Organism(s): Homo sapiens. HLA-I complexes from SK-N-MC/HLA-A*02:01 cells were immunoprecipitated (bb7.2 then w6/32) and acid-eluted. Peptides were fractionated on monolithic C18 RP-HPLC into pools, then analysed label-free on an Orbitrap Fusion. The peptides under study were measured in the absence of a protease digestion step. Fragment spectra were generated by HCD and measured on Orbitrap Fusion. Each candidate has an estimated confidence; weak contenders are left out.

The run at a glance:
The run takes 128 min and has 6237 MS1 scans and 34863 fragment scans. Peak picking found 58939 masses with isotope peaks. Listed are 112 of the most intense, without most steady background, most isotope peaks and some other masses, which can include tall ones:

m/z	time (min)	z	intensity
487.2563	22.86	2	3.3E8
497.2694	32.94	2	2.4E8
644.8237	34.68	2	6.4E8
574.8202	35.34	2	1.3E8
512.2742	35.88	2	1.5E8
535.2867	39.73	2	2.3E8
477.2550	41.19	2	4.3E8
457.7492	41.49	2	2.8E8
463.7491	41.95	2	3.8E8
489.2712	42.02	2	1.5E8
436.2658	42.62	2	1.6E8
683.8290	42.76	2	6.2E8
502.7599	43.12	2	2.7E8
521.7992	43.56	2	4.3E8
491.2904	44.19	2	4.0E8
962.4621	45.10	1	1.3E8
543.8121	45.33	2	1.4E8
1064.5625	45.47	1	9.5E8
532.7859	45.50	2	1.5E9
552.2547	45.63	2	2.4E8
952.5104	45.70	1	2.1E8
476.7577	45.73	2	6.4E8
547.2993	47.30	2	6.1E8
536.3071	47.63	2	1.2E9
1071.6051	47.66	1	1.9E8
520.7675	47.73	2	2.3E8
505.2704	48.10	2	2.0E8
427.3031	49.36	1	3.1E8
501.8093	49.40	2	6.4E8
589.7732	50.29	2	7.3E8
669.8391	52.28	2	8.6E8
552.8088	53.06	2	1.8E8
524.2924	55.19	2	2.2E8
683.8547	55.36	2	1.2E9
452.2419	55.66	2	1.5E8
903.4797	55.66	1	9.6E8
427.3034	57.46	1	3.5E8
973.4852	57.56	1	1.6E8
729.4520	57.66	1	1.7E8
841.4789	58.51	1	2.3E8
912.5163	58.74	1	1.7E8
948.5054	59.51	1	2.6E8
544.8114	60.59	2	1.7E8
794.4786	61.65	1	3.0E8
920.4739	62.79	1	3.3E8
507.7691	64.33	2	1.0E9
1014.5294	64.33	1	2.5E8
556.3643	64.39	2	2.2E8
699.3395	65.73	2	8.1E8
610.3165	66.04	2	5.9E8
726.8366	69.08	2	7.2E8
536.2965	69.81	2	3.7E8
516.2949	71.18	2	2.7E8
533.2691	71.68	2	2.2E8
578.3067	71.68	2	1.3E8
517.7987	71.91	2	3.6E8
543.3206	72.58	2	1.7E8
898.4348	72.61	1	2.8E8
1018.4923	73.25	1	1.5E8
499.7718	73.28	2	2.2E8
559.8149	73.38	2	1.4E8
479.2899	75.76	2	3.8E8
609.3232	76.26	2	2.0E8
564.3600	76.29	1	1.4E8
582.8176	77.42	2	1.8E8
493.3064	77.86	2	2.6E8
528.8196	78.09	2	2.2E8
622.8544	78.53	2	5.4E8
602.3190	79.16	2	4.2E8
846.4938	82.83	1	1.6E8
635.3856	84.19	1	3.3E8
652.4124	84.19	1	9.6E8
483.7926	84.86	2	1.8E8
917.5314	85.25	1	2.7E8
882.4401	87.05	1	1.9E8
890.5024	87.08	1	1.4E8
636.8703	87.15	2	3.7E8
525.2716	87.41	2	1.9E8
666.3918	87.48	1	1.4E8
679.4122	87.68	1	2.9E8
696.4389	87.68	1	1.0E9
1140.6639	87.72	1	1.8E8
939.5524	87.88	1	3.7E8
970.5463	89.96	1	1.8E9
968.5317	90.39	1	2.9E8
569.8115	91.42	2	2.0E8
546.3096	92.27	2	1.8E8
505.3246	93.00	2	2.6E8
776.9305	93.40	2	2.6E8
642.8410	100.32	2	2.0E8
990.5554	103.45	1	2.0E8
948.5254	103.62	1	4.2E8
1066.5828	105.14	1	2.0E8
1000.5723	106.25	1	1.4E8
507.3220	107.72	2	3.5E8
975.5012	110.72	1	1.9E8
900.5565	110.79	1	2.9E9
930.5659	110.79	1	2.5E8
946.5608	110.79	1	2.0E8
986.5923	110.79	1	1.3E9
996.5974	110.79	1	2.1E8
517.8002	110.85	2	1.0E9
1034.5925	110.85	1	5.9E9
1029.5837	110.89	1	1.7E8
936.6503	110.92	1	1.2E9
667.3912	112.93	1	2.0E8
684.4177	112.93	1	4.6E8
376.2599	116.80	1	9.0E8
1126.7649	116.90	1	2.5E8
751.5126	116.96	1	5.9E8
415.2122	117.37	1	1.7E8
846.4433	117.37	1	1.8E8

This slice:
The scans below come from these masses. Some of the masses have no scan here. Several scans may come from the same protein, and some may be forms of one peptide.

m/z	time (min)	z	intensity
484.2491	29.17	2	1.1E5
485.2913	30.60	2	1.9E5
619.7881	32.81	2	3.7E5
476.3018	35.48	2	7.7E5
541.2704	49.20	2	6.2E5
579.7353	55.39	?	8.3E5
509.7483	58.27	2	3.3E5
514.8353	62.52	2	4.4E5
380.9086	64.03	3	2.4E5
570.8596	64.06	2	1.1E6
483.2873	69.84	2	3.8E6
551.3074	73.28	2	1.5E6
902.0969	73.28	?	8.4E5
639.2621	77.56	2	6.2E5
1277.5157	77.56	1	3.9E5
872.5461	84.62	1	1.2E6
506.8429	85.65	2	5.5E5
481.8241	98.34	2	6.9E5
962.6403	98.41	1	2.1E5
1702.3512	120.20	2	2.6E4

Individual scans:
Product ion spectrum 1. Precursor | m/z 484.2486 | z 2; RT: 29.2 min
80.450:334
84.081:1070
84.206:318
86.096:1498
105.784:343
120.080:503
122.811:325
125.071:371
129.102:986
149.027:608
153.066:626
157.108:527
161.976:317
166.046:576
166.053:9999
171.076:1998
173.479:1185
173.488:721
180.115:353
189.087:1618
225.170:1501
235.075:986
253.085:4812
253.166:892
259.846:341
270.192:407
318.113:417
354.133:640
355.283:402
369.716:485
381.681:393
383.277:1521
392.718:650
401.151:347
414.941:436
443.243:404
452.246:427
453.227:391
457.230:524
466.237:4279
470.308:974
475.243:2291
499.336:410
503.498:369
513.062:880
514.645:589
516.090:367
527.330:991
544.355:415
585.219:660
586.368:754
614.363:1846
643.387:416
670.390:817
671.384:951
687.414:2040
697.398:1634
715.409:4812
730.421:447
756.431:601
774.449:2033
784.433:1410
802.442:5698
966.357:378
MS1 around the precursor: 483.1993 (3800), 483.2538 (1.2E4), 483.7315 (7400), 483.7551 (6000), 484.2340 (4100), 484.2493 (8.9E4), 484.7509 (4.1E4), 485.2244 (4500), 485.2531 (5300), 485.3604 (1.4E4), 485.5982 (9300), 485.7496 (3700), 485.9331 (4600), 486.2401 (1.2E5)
Peak labels: 166.05 -> y1 +M[+15.9949]; 253.09 -> y2 +S; 354.13 -> y3 +T; 585.22 -> y6 +SGS; 270.19 -> b2 +RL; 383.28 -> b3 +L; 470.31 -> b4 +S; 527.33 -> b5 +G; 614.36 -> b6 +S; 715.41 -> b7 +T; 802.44 -> b8 +S; 189.09 -> y2-CH4SO; 235.08 -> y2-H2O; 253.17 -> b2-NH3; 697.40 -> b7-H2O; 784.43 -> b8-H2O; 392.72 -> b8-H2O²⁺; 355.28 -> a3; 499.34 -> a5; 586.37 -> a6; 687.41 -> a7; 774.45 -> a8; 452.25 -> p-CH4SO²⁺; 475.24 -> p-H2O²⁺; 86.10 -> immonium L/I
Rank 1: RLLSGSTSM[+15.9949] - almost certain

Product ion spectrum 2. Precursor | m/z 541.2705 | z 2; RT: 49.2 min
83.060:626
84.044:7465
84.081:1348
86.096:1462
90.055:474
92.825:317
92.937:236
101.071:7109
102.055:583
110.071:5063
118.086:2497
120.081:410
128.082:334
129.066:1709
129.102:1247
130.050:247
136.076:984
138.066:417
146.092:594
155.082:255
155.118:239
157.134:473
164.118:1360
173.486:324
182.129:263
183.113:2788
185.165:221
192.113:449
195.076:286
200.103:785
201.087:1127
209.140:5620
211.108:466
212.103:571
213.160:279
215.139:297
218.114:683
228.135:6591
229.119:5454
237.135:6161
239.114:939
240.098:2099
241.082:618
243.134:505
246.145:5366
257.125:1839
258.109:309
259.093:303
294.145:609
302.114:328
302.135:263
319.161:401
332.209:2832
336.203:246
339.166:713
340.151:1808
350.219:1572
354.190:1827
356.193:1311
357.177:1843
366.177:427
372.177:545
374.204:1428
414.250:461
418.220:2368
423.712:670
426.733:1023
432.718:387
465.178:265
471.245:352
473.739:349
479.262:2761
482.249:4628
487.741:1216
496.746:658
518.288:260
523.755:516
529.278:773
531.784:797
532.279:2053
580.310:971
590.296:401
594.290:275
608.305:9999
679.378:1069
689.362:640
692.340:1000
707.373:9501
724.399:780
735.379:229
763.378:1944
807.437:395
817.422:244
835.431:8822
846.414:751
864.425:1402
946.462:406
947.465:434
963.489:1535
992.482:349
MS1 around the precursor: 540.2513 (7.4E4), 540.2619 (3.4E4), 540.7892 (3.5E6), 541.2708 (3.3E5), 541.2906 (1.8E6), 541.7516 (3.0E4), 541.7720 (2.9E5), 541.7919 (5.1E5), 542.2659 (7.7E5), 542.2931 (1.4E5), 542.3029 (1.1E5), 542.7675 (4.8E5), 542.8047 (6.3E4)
Peak labels: 90.06 -> y1 +A; 218.11 -> y2 +Q; 319.16 -> y3 +T; 414.25 -> b3 +KVW; 529.28 -> b4 +D; 692.34 -> b5 +Y; 763.38 -> b6 +A; 864.43 -> b7 +T; 432.72 -> b7²⁺; 992.48 -> b8 +Q; 496.75 -> b8²⁺; 200.10 -> y2-H2O; 201.09 -> y2-NH3; 302.14 -> y3-NH3; 846.41 -> b7-H2O; 423.71 -> b7-H2O²⁺; 487.74 -> b8-H2O²⁺; 735.38 -> a6; 84.04 -> immonium Q-NH3; 84.08 -> immonium K-NH3; 101.07 -> immonium Q; 136.08 -> immonium Y
Rank 1: KVWDYATQA - highly likely
Probably co-isolated: HVLEEVQQV/2 at m/z 540.79, with 118.09 -> y1; 237.14 -> b2; 246.15 -> y2; 350.22 -> b3; 374.20 -> y3; 479.26 -> b4; 608.31 -> b5; 707.37 -> b6; 835.43 -> b7; 963.49 -> b8

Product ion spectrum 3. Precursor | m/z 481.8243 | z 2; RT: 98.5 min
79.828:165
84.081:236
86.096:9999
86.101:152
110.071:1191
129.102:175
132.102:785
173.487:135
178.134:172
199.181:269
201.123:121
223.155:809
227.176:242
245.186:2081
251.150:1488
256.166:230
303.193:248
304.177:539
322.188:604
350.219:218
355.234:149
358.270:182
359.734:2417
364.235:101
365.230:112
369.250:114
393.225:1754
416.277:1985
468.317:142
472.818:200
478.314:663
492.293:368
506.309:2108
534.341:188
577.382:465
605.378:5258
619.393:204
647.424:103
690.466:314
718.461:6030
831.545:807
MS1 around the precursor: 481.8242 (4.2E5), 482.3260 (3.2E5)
Peak labels: 132.10 -> y1 +L; 245.19 -> y2 +L; 358.27 -> y3 +I; 251.15 -> b2 +HL; 322.19 -> b3 +A; 393.23 -> b4 +A; 506.31 -> b5 +I; 605.38 -> b6 +V; 303.19 -> b6²⁺; 718.46 -> b7 +I; 359.73 -> b7²⁺; 831.55 -> b8 +L; 416.28 -> b8²⁺; 227.18 -> y2-H2O; 304.18 -> b3-H2O; 223.16 -> a2; 365.23 -> a4; 478.31 -> a5; 577.38 -> a6; 690.47 -> a7; 472.82 -> p-H2O²⁺; 256.17 -> int(LAA); 355.23 -> int(AAIV); 369.25 -> int(LAAI); 86.10 -> immonium L/I; 110.07 -> immonium H
Rank 1: HLAAIVILL - almost certain

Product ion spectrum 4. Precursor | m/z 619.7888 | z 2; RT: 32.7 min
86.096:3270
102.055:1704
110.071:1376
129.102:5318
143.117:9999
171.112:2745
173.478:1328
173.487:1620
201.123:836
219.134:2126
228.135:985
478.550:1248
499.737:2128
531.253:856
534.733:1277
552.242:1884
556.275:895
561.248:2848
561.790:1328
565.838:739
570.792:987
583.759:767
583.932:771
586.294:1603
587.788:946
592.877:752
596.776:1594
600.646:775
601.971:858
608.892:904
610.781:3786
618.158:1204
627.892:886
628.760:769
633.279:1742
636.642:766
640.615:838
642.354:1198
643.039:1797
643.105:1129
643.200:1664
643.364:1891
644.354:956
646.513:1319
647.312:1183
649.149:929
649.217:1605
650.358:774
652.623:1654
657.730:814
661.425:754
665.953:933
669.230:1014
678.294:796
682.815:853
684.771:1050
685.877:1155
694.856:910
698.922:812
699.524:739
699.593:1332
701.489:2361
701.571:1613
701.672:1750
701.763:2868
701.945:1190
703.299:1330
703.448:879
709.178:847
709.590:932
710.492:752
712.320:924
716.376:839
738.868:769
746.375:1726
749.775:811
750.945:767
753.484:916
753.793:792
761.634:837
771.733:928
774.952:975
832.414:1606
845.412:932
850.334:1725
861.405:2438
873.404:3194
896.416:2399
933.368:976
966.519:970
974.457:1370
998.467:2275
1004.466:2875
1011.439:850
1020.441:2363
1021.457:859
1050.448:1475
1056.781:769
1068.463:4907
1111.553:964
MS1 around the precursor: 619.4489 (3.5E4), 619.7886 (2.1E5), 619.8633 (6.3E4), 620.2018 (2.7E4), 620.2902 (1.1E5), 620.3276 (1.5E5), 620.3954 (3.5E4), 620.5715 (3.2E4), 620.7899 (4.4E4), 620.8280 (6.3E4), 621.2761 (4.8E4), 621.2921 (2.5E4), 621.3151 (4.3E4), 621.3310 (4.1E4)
Peak labels: 219.13 -> y2 +TV; 896.42 -> y8; 1011.44 -> y9 +D; 1068.46 -> y10 +G; 534.73 -> y10²⁺; 171.11 -> b2 +GL; 228.14 -> b3 +G; 586.29 -> b6 +DSR; 873.40 -> b9 +TGE; 1020.44 -> b10 +M[+15.9949]; 561.25 -> b11²⁺ +T; 201.12 -> y2-H2O; 832.41 -> y8-CH4SO; 1004.47 -> y10-CH4SO; 1050.45 -> y10-H2O; 143.12 -> a2; 845.41 -> a9; 587.79 -> p-CH4SO²⁺; 610.78 -> p-H2O²⁺; 86.10 -> immonium L/I; 102.06 -> immonium E
Rank 1: GLGDSRTGEM[+15.9949]TV - almost certain

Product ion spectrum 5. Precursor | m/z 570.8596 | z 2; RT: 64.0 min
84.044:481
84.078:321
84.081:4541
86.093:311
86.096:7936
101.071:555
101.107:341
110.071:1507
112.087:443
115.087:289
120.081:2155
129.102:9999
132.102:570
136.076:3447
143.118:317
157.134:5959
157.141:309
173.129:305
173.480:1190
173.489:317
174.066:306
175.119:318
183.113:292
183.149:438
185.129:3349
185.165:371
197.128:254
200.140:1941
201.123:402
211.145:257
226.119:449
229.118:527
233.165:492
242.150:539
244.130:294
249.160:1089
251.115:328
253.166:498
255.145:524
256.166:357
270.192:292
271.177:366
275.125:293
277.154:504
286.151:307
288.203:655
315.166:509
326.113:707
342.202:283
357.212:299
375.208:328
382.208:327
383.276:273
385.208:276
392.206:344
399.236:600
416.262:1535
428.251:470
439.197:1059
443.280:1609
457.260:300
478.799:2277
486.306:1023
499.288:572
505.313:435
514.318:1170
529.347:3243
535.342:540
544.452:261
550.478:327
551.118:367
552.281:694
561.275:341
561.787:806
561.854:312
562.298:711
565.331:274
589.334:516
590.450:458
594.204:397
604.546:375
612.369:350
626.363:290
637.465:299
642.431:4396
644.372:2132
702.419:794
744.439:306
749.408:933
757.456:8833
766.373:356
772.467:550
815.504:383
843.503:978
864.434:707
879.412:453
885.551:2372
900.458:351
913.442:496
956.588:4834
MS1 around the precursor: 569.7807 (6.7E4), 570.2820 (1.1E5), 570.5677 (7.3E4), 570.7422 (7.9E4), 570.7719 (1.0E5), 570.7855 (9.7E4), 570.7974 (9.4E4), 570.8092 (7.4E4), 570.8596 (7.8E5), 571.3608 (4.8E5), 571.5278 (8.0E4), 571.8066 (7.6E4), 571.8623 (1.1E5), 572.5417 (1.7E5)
Peak labels: 132.10 -> y1 +L; 288.20 -> y2 +R; 416.26 -> y3 +Q; 529.35 -> y4 +I; 642.43 -> y5 +L; 757.46 -> y6 +D; 885.55 -> y7 +K; 443.28 -> y7²⁺; 956.59 -> y8 +A; 478.80 -> y8²⁺; 535.34 -> y9²⁺ +L; 185.13 -> b2 +AL; 256.17 -> b3 +A; 499.29 -> b5 +KD; 612.37 -> b6 +L; 505.31 -> b9²⁺ +IQR; 270.19 -> y2-H2O; 271.18 -> y2-NH3; 399.24 -> y3-NH3; 157.13 -> a2; 561.85 -> p-H2O²⁺; 200.14 -> int(AK); 201.12 -> int(DL-CO); 229.12 -> int(DL); 242.15 -> int(IQ); 244.13 -> int(KD); 315.17 -> int(AKD); 342.20 -> int(DLI); 357.21 -> int(KDL); 428.25 -> int(LAKD); 84.04 -> immonium Q-NH3; 84.08 -> immonium K-NH3; 86.10 -> immonium L/I; 101.07 -> immonium Q; 101.11 -> immonium K; 112.09 -> immonium R-NH3
Rank 1: ALAKDLIQRL - almost certain

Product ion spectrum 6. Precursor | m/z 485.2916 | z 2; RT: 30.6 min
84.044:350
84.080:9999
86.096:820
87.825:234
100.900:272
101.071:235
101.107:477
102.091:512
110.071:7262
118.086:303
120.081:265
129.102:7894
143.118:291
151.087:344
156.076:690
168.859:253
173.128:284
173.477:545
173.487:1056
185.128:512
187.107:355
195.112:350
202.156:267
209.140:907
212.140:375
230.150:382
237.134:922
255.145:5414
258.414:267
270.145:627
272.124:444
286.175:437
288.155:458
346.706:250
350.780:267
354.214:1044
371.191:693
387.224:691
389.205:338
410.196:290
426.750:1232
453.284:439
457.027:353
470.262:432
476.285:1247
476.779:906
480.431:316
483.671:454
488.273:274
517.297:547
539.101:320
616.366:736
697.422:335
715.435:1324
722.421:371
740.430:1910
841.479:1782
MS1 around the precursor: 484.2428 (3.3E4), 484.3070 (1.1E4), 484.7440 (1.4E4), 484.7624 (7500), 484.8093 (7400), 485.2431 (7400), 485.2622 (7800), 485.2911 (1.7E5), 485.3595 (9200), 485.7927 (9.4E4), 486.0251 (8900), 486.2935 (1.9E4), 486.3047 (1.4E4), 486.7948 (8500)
Peak labels: 118.09 -> y1 +V; 255.15 -> y2 +H; 354.21 -> y3 +V; 453.28 -> y4 +V; 740.43 -> y7 +TSV; 841.48 -> y8 +T; 230.15 -> b2 +KT; 517.30 -> b5 +TSV; 616.37 -> b6 +V; 715.44 -> b7 +V; 426.75 -> b8²⁺ +H; 237.13 -> y2-H2O; 722.42 -> y7-H2O; 212.14 -> b2-H2O; 697.42 -> b7-H2O; 101.11 -> a1; 202.16 -> a2; 476.29 -> p-H2O²⁺; 476.78 -> p-NH3²⁺; 187.11 -> int(SV); 270.15 -> int(TSV-H2O); 286.18 -> int(SVV); 288.16 -> int(TSV); 387.22 -> int(TSVV); 389.21 -> int(TTSV); 84.08 -> immonium K-NH3; 110.07 -> immonium H
Rank 1: KTTSVVVHV - almost certain

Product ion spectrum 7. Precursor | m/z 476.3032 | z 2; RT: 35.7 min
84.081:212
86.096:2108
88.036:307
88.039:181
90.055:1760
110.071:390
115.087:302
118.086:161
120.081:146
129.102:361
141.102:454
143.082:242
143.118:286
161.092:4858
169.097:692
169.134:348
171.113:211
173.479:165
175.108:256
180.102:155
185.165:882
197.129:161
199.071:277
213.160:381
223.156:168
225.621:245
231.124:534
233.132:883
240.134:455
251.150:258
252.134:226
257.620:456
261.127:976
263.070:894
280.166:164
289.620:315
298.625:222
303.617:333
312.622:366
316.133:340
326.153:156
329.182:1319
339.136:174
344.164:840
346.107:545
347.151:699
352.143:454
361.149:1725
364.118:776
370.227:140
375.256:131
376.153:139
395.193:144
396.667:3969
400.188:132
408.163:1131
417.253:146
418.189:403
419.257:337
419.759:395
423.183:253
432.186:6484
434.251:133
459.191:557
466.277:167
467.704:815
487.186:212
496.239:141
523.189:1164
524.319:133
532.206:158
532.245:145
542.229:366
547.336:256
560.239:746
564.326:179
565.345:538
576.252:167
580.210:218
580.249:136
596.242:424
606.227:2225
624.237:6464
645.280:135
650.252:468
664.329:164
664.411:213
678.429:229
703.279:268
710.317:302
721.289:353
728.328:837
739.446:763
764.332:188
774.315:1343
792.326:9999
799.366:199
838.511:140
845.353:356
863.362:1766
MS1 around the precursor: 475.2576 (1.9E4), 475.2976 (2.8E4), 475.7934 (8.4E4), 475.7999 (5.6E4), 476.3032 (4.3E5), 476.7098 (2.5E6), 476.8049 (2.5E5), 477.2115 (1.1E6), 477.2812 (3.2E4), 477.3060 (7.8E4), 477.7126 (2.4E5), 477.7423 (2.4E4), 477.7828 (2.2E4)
Peak labels: 118.09 -> y1 +V; 175.11 -> y2 +G; 524.32 -> y5 +HLV; 739.45 -> y7 +SK; 370.23 -> y7²⁺; 838.51 -> y8 +V; 419.76 -> y8²⁺; 213.16 -> b2 +IV; 565.35 -> b5 +SKH; 678.43 -> b6 +L; 547.34 -> b5-H2O; 185.17 -> a2; 84.08 -> immonium K-NH3; 86.10 -> immonium L/I; 110.07 -> immonium H
Rank 1: IVSKHLVGV - highly likely

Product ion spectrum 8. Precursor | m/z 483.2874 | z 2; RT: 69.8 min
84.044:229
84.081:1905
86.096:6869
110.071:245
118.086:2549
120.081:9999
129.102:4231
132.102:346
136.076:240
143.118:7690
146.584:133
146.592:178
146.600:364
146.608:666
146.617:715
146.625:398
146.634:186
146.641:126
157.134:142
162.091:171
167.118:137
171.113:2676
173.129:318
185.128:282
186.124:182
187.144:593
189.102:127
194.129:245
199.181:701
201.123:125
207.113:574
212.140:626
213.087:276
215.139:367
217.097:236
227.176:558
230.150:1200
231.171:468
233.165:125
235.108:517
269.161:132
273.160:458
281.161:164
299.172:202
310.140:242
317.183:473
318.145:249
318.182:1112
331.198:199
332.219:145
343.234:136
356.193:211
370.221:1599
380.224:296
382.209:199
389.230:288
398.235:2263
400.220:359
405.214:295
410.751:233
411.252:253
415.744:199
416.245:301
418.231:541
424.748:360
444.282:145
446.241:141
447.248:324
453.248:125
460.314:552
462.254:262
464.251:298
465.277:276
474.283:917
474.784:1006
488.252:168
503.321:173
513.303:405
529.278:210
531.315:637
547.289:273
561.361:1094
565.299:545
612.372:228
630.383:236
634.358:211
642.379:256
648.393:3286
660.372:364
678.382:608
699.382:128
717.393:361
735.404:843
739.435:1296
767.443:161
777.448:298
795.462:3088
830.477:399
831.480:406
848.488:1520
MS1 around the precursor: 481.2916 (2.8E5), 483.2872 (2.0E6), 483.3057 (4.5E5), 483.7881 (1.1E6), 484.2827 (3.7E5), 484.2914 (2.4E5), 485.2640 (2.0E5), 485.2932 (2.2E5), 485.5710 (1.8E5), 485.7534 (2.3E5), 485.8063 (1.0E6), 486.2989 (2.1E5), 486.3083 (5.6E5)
Peak labels: 118.09 -> y1 +V; 231.17 -> y2 +L; 332.22 -> y3 +T; 460.31 -> y4 +K; 561.36 -> y5 +T; 648.39 -> y6 +S; 795.46 -> y7 +F; 398.24 -> y7²⁺; 171.11 -> b2 +GL; 318.18 -> b3 +F; 405.21 -> b4 +S; 634.36 -> b6 +TK; 735.40 -> b7 +T; 848.49 -> b8 +L; 424.75 -> b8²⁺; 630.38 -> y6-H2O; 777.45 -> y7-H2O; 389.23 -> y7-H2O²⁺; 488.25 -> b5-H2O; 717.39 -> b7-H2O; 830.48 -> b8-H2O; 415.74 -> b8-H2O²⁺; 143.12 -> a2; 474.28 -> p-H2O²⁺; 187.14 -> int(TL-CO); 207.11 -> int(FS-CO); 212.14 -> int(TK-H2O); 215.14 -> int(TL); 217.10 -> int(FS-H2O); 230.15 -> int(TK); 235.11 -> int(FS); 299.17 -> int(STK-H2O); 317.18 -> int(STK); 331.20 -> int(TKT); 343.23 -> int(KTL); 418.23 -> int(STKT); 444.28 -> int(TKTL); 464.25 -> int(FSTK); 84.08 -> immonium K-NH3; 86.10 -> immonium L/I; 120.08 -> immonium F; 474.78 -> p-H2O²⁺+i; 831.48 -> b8-H2O+i
Rank 1: GLFSTKTLV - almost certain

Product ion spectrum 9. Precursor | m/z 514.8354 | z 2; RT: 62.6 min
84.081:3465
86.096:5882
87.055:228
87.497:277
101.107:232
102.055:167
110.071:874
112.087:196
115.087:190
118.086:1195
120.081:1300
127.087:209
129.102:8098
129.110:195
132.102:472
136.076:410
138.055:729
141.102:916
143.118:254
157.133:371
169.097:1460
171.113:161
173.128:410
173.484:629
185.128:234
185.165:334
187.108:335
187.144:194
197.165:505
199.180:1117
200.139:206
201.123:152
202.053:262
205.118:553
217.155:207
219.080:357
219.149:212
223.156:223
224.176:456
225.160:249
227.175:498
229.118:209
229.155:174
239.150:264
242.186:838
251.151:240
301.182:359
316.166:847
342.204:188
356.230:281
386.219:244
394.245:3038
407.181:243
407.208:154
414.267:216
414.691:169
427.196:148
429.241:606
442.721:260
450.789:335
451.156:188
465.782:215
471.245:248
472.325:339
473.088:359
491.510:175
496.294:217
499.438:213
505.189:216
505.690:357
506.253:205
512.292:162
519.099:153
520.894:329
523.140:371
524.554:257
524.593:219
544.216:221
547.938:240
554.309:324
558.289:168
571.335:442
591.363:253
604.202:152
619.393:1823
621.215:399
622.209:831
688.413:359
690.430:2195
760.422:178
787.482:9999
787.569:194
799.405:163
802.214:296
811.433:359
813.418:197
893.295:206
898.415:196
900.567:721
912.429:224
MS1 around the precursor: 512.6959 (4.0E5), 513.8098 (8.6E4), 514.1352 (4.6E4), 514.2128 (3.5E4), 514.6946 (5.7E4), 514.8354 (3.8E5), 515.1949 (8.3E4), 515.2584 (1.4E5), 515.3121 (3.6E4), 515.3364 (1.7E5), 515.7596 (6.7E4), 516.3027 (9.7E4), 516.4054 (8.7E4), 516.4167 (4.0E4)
Peak labels: 118.09 -> y1 +V; 217.16 -> y2 +V; 472.33 -> y4 +VR; 619.39 -> y5 +F; 690.43 -> y6 +A; 787.48 -> y7 +P; 394.25 -> y7²⁺; 900.57 -> y8 +L; 450.79 -> y8²⁺; 242.19 -> b2 +KL; 356.23 -> y3-NH3; 224.18 -> b2-H2O; 225.16 -> b2-NH3; 101.11 -> a1; 141.10 -> int(PA-CO); 169.10 -> int(PA); 316.17 -> int(PAF); 571.34 -> int(PAFVR); 84.08 -> immonium K-NH3; 86.10 -> immonium L/I; 112.09 -> immonium R-NH3; 120.08 -> immonium F
Rank 1: KLPAFVRVV - almost certain

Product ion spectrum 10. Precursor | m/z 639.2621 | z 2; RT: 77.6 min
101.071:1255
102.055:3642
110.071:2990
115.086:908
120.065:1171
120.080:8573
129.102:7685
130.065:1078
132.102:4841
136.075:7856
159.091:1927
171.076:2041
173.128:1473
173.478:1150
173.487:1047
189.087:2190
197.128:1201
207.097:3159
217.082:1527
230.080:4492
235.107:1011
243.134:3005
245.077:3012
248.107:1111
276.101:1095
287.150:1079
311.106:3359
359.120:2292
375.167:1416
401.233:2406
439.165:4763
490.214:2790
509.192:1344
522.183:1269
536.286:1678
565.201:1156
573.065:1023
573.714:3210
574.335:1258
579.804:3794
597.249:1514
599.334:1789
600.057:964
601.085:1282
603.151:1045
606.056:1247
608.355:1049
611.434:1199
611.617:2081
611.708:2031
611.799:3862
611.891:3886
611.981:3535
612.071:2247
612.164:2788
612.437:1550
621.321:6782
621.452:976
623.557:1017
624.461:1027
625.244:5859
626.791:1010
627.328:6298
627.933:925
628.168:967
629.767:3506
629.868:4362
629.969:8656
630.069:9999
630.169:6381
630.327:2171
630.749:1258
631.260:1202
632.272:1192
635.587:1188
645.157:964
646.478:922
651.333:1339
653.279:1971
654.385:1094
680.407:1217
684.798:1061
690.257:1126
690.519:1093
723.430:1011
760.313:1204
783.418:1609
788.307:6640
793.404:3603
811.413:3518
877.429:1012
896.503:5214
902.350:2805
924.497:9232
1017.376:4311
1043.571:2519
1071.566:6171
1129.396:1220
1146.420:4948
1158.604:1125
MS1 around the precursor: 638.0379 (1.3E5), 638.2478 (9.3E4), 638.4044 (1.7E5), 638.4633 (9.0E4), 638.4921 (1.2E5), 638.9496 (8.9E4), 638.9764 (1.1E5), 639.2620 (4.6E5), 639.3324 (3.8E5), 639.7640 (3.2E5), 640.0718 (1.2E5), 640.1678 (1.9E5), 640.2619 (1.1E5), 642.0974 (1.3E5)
Peak labels: 132.10 -> y1 +L; 490.21 -> y4 +NDE; 653.28 -> y5 +Y; 311.11 -> b2 +YM[+15.9949]; 439.17 -> b3 +Q; 625.24 -> b4 +W; 788.31 -> b5 +Y; 902.35 -> b6 +N; 1017.38 -> b7 +D; 1146.42 -> b8 +E; 243.13 -> y2-H2O; 375.17 -> b3-CH4SO; 1129.40 -> b8-NH3; 597.25 -> a4; 760.31 -> a5; 630.75 -> p-NH3²⁺; 359.12 -> int(NDE); 522.18 -> int(YNDE); 101.07 -> immonium Q; 102.06 -> immonium E; 136.08 -> immonium Y; 159.09 -> immonium W
Rank 1: YM[+15.9949]QWYNDEL - almost certain

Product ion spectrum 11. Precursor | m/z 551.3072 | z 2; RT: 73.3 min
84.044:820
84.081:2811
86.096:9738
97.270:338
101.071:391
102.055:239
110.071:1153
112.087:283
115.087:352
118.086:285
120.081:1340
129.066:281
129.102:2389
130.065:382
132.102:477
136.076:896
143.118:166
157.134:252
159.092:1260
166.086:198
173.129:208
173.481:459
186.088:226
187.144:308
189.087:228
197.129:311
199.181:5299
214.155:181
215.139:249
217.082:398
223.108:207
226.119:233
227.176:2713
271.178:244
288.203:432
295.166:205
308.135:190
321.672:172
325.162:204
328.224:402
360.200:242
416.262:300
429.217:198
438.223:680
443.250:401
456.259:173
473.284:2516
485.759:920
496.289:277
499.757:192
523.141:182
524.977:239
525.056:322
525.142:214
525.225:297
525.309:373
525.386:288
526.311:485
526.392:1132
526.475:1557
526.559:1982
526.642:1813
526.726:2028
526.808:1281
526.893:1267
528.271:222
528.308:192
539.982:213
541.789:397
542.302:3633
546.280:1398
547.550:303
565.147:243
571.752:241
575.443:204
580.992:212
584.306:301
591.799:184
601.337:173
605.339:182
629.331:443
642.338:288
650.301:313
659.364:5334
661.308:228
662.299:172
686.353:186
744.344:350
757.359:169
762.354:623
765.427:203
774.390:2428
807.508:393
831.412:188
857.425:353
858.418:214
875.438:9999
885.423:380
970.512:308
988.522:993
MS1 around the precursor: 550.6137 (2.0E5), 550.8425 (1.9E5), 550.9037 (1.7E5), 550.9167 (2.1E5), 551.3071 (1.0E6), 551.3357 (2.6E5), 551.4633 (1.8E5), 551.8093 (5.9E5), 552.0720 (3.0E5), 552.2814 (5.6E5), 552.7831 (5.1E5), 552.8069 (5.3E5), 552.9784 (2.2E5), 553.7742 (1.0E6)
Peak labels: 132.10 -> y1 +L; 288.20 -> y2 +R; 416.26 -> y3 +Q; 473.28 -> y4 +G; 659.36 -> y5 +W; 774.39 -> y6 +D; 875.44 -> y7 +T; 438.22 -> y7²⁺; 988.52 -> y8 +L; 227.18 -> b2 +LL; 328.22 -> b3 +T; 443.25 -> b4 +D; 629.33 -> b5 +W; 686.35 -> b6 +G; 970.51 -> b8 +QR; 485.76 -> b8²⁺; 271.18 -> y2-NH3; 456.26 -> y4-NH3; 642.34 -> y5-NH3; 321.67 -> y5-NH3²⁺; 757.36 -> y6-NH3; 857.43 -> y7-H2O; 858.42 -> y7-NH3; 429.22 -> y7-H2O²⁺; 199.18 -> a2; 601.34 -> a5; 542.30 -> p-H2O²⁺; 186.09 -> int(GQ); 187.14 -> int(LT-CO); 189.09 -> int(TD-CO); 197.13 -> int(LT-H2O); 215.14 -> int(LT); 217.08 -> int(TD); 528.27 -> int(WGQR); 84.04 -> immonium Q-NH3; 86.10 -> immonium L/I; 101.07 -> immonium Q; 112.09 -> immonium R-NH3; 159.09 -> immonium W
Rank 1: LLTDWGQRL - almost certain

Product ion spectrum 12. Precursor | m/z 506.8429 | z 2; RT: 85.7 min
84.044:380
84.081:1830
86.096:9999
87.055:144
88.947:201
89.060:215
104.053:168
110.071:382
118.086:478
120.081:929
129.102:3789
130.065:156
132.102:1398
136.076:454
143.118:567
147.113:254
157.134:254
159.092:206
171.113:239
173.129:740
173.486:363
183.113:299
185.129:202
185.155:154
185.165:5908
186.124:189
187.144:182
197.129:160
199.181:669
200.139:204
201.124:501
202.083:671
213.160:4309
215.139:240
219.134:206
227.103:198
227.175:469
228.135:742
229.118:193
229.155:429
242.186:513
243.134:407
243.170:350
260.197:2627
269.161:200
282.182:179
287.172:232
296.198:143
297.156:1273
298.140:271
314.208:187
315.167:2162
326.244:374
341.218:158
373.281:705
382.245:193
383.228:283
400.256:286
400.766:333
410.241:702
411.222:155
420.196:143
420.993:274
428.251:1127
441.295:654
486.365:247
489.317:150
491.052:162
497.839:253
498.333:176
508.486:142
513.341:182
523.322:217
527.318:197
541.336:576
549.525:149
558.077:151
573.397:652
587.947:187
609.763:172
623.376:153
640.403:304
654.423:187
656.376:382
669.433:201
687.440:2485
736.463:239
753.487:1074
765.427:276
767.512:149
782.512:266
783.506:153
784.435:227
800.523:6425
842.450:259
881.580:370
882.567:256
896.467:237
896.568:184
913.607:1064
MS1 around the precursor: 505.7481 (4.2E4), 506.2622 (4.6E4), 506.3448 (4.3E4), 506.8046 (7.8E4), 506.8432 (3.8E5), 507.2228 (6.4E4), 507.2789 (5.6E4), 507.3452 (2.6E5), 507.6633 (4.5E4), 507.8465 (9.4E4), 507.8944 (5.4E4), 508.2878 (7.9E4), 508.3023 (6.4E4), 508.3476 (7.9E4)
Peak labels: 132.10 -> y1 +L; 260.20 -> y2 +K; 373.28 -> y3 +I; 486.37 -> y4 +L; 573.40 -> y5 +S; 687.44 -> y6 +N; 800.52 -> y7 +I; 400.77 -> y7²⁺; 913.61 -> y8 +L; 213.16 -> b2 +VL; 326.24 -> b3 +I; 527.32 -> b5 +NS; 640.40 -> b6 +L; 753.49 -> b7 +I; 881.58 -> b8 +K; 441.30 -> b8²⁺; 242.19 -> y2-H2O; 243.17 -> y2-NH3; 669.43 -> y6-H2O; 782.51 -> y7-H2O; 623.38 -> b6-NH3; 736.46 -> b7-NH3; 185.17 -> a2; 497.84 -> p-H2O²⁺; 498.33 -> p-NH3²⁺; 173.13 -> int(SL-CO); 183.11 -> int(SL-H2O); 199.18 -> int(LI-CO); 200.14 -> int(IN-CO); 201.12 -> int(SL); 202.08 -> int(NS); 227.18 -> int(LI); 228.14 -> int(IN); 296.20 -> int(SLI-H2O); 297.16 -> int(INS-H2O); 314.21 -> int(SLI); 315.17 -> int(INS); 341.22 -> int(LIN); 428.25 -> int(LINS); 84.08 -> immonium K-NH3; 86.10 -> immonium L/I; 87.06 -> immonium N
Rank 1: VLINSLIKL - almost certain

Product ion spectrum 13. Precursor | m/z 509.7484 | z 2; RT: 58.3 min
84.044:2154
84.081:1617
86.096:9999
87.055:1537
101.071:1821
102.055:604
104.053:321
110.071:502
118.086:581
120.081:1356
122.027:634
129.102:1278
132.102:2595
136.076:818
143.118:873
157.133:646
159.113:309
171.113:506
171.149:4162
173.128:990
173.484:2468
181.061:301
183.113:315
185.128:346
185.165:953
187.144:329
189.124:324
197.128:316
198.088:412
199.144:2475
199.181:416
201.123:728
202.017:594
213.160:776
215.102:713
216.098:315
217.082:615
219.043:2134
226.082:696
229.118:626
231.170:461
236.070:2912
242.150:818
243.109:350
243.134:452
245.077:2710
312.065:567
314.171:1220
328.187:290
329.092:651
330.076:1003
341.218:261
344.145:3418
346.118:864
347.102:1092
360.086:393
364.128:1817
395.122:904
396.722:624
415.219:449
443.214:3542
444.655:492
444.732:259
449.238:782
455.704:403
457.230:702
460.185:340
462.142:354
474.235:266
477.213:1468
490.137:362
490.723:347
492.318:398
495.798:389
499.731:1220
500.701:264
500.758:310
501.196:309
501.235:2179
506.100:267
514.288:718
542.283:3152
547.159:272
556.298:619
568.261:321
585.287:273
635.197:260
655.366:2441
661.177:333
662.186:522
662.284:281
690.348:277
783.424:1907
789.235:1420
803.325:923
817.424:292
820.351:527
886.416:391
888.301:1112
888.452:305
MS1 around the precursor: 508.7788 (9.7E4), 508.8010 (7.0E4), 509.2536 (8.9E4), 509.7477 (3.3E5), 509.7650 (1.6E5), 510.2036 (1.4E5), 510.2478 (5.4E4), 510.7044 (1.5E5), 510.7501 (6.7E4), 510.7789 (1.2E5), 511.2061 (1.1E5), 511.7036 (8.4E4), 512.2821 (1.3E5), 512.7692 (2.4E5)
Peak labels: 122.03 -> y1 +C; 236.07 -> y2 +N; 364.13 -> y3 +Q; 477.21 -> y4 +I; 820.35 -> y7 +DEV; 199.14 -> b2 +VV; 314.17 -> b3 +D; 443.21 -> b4 +E; 542.28 -> b5 +V; 655.37 -> b6 +I; 783.42 -> b7 +Q; 219.04 -> y2-NH3; 346.12 -> y3-H2O; 347.10 -> y3-NH3; 460.19 -> y4-NH3; 803.33 -> y7-NH3; 171.15 -> a2; 415.22 -> a4; 514.29 -> a5; 501.24 -> p-NH3²⁺; 185.17 -> int(VI-CO); 201.12 -> int(EV-CO); 213.16 -> int(VI); 215.10 -> int(VD); 217.08 -> int(DE-CO); 229.12 -> int(EV); 242.15 -> int(IQ); 243.11 -> int(QN); 245.08 -> int(DE); 341.22 -> int(VIQ); 344.15 -> int(VDE); 457.23 -> int(DEVI); 84.04 -> immonium E-H2O; 86.10 -> immonium L/I; 87.06 -> immonium N; 101.07 -> immonium Q; 102.06 -> immonium E
Rank 1: VVDEVIQNC - almost certain

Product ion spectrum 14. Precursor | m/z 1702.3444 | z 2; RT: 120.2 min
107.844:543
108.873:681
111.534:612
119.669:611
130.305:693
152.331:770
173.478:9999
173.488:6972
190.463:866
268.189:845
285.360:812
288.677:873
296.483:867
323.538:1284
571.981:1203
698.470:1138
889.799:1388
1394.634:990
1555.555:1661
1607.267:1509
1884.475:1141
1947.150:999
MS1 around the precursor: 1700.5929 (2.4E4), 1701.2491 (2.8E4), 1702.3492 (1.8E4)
Peak labels: nothing assigned
Rank 1: no reliable match

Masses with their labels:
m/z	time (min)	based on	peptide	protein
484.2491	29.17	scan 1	RLLSGSTSM[+15.9949]	HMCN1
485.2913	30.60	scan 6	KTTSVVVHV	HMCN1
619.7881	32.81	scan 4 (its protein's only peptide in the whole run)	GLGDSRTGEM[+15.9949]TV	POLR3D (rests on one peptide)
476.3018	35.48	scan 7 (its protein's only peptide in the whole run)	IVSKHLVGV	EIF2B3 (rests on one peptide)
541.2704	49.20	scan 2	KVWDYATQA	WDR90
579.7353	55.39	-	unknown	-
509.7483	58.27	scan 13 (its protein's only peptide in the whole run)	VVDEVIQNC	ACTR3C (or a close relative) (rests on one peptide)
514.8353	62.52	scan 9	KLPAFVRVV	KDM6A
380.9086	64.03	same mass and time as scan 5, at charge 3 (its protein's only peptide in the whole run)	ALAKDLIQRL	RPS6KA5 (rests on one peptide)
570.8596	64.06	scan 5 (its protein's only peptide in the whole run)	ALAKDLIQRL	RPS6KA5 (rests on one peptide)
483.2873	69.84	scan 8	GLFSTKTLV	KDM6A (or a close relative)
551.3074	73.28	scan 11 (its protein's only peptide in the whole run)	LLTDWGQRL	FANCF (rests on one peptide)
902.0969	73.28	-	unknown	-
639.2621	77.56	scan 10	YM[+15.9949]QWYNDEL	EDEM3
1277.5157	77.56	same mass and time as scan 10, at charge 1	YM[+15.9949]QWYNDEL	EDEM3
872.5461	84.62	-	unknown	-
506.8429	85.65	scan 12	VLINSLIKL	HMCN1
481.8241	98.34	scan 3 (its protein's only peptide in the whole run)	HLAAIVILL	KDELR2 (rests on one peptide)
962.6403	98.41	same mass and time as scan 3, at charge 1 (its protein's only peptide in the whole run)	HLAAIVILL	KDELR2 (rests on one peptide)
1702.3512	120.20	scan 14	unknown	-

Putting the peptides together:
- Scans 1, 6 and 12: 3 peptides of Hemicentin-1 (HMCN1, Q96RW7). These scans cover residues 971-979, 1559-1567 and 1959-1967 of its 5635 residues.
- Scans 8 and 9: 2 peptides of Lysine-specific demethylase 6A (KDM6A, O15550). These scans cover residues 982-990 and 1105-1113 of its 1401 residues. 1 of the peptides could also come from a close relative.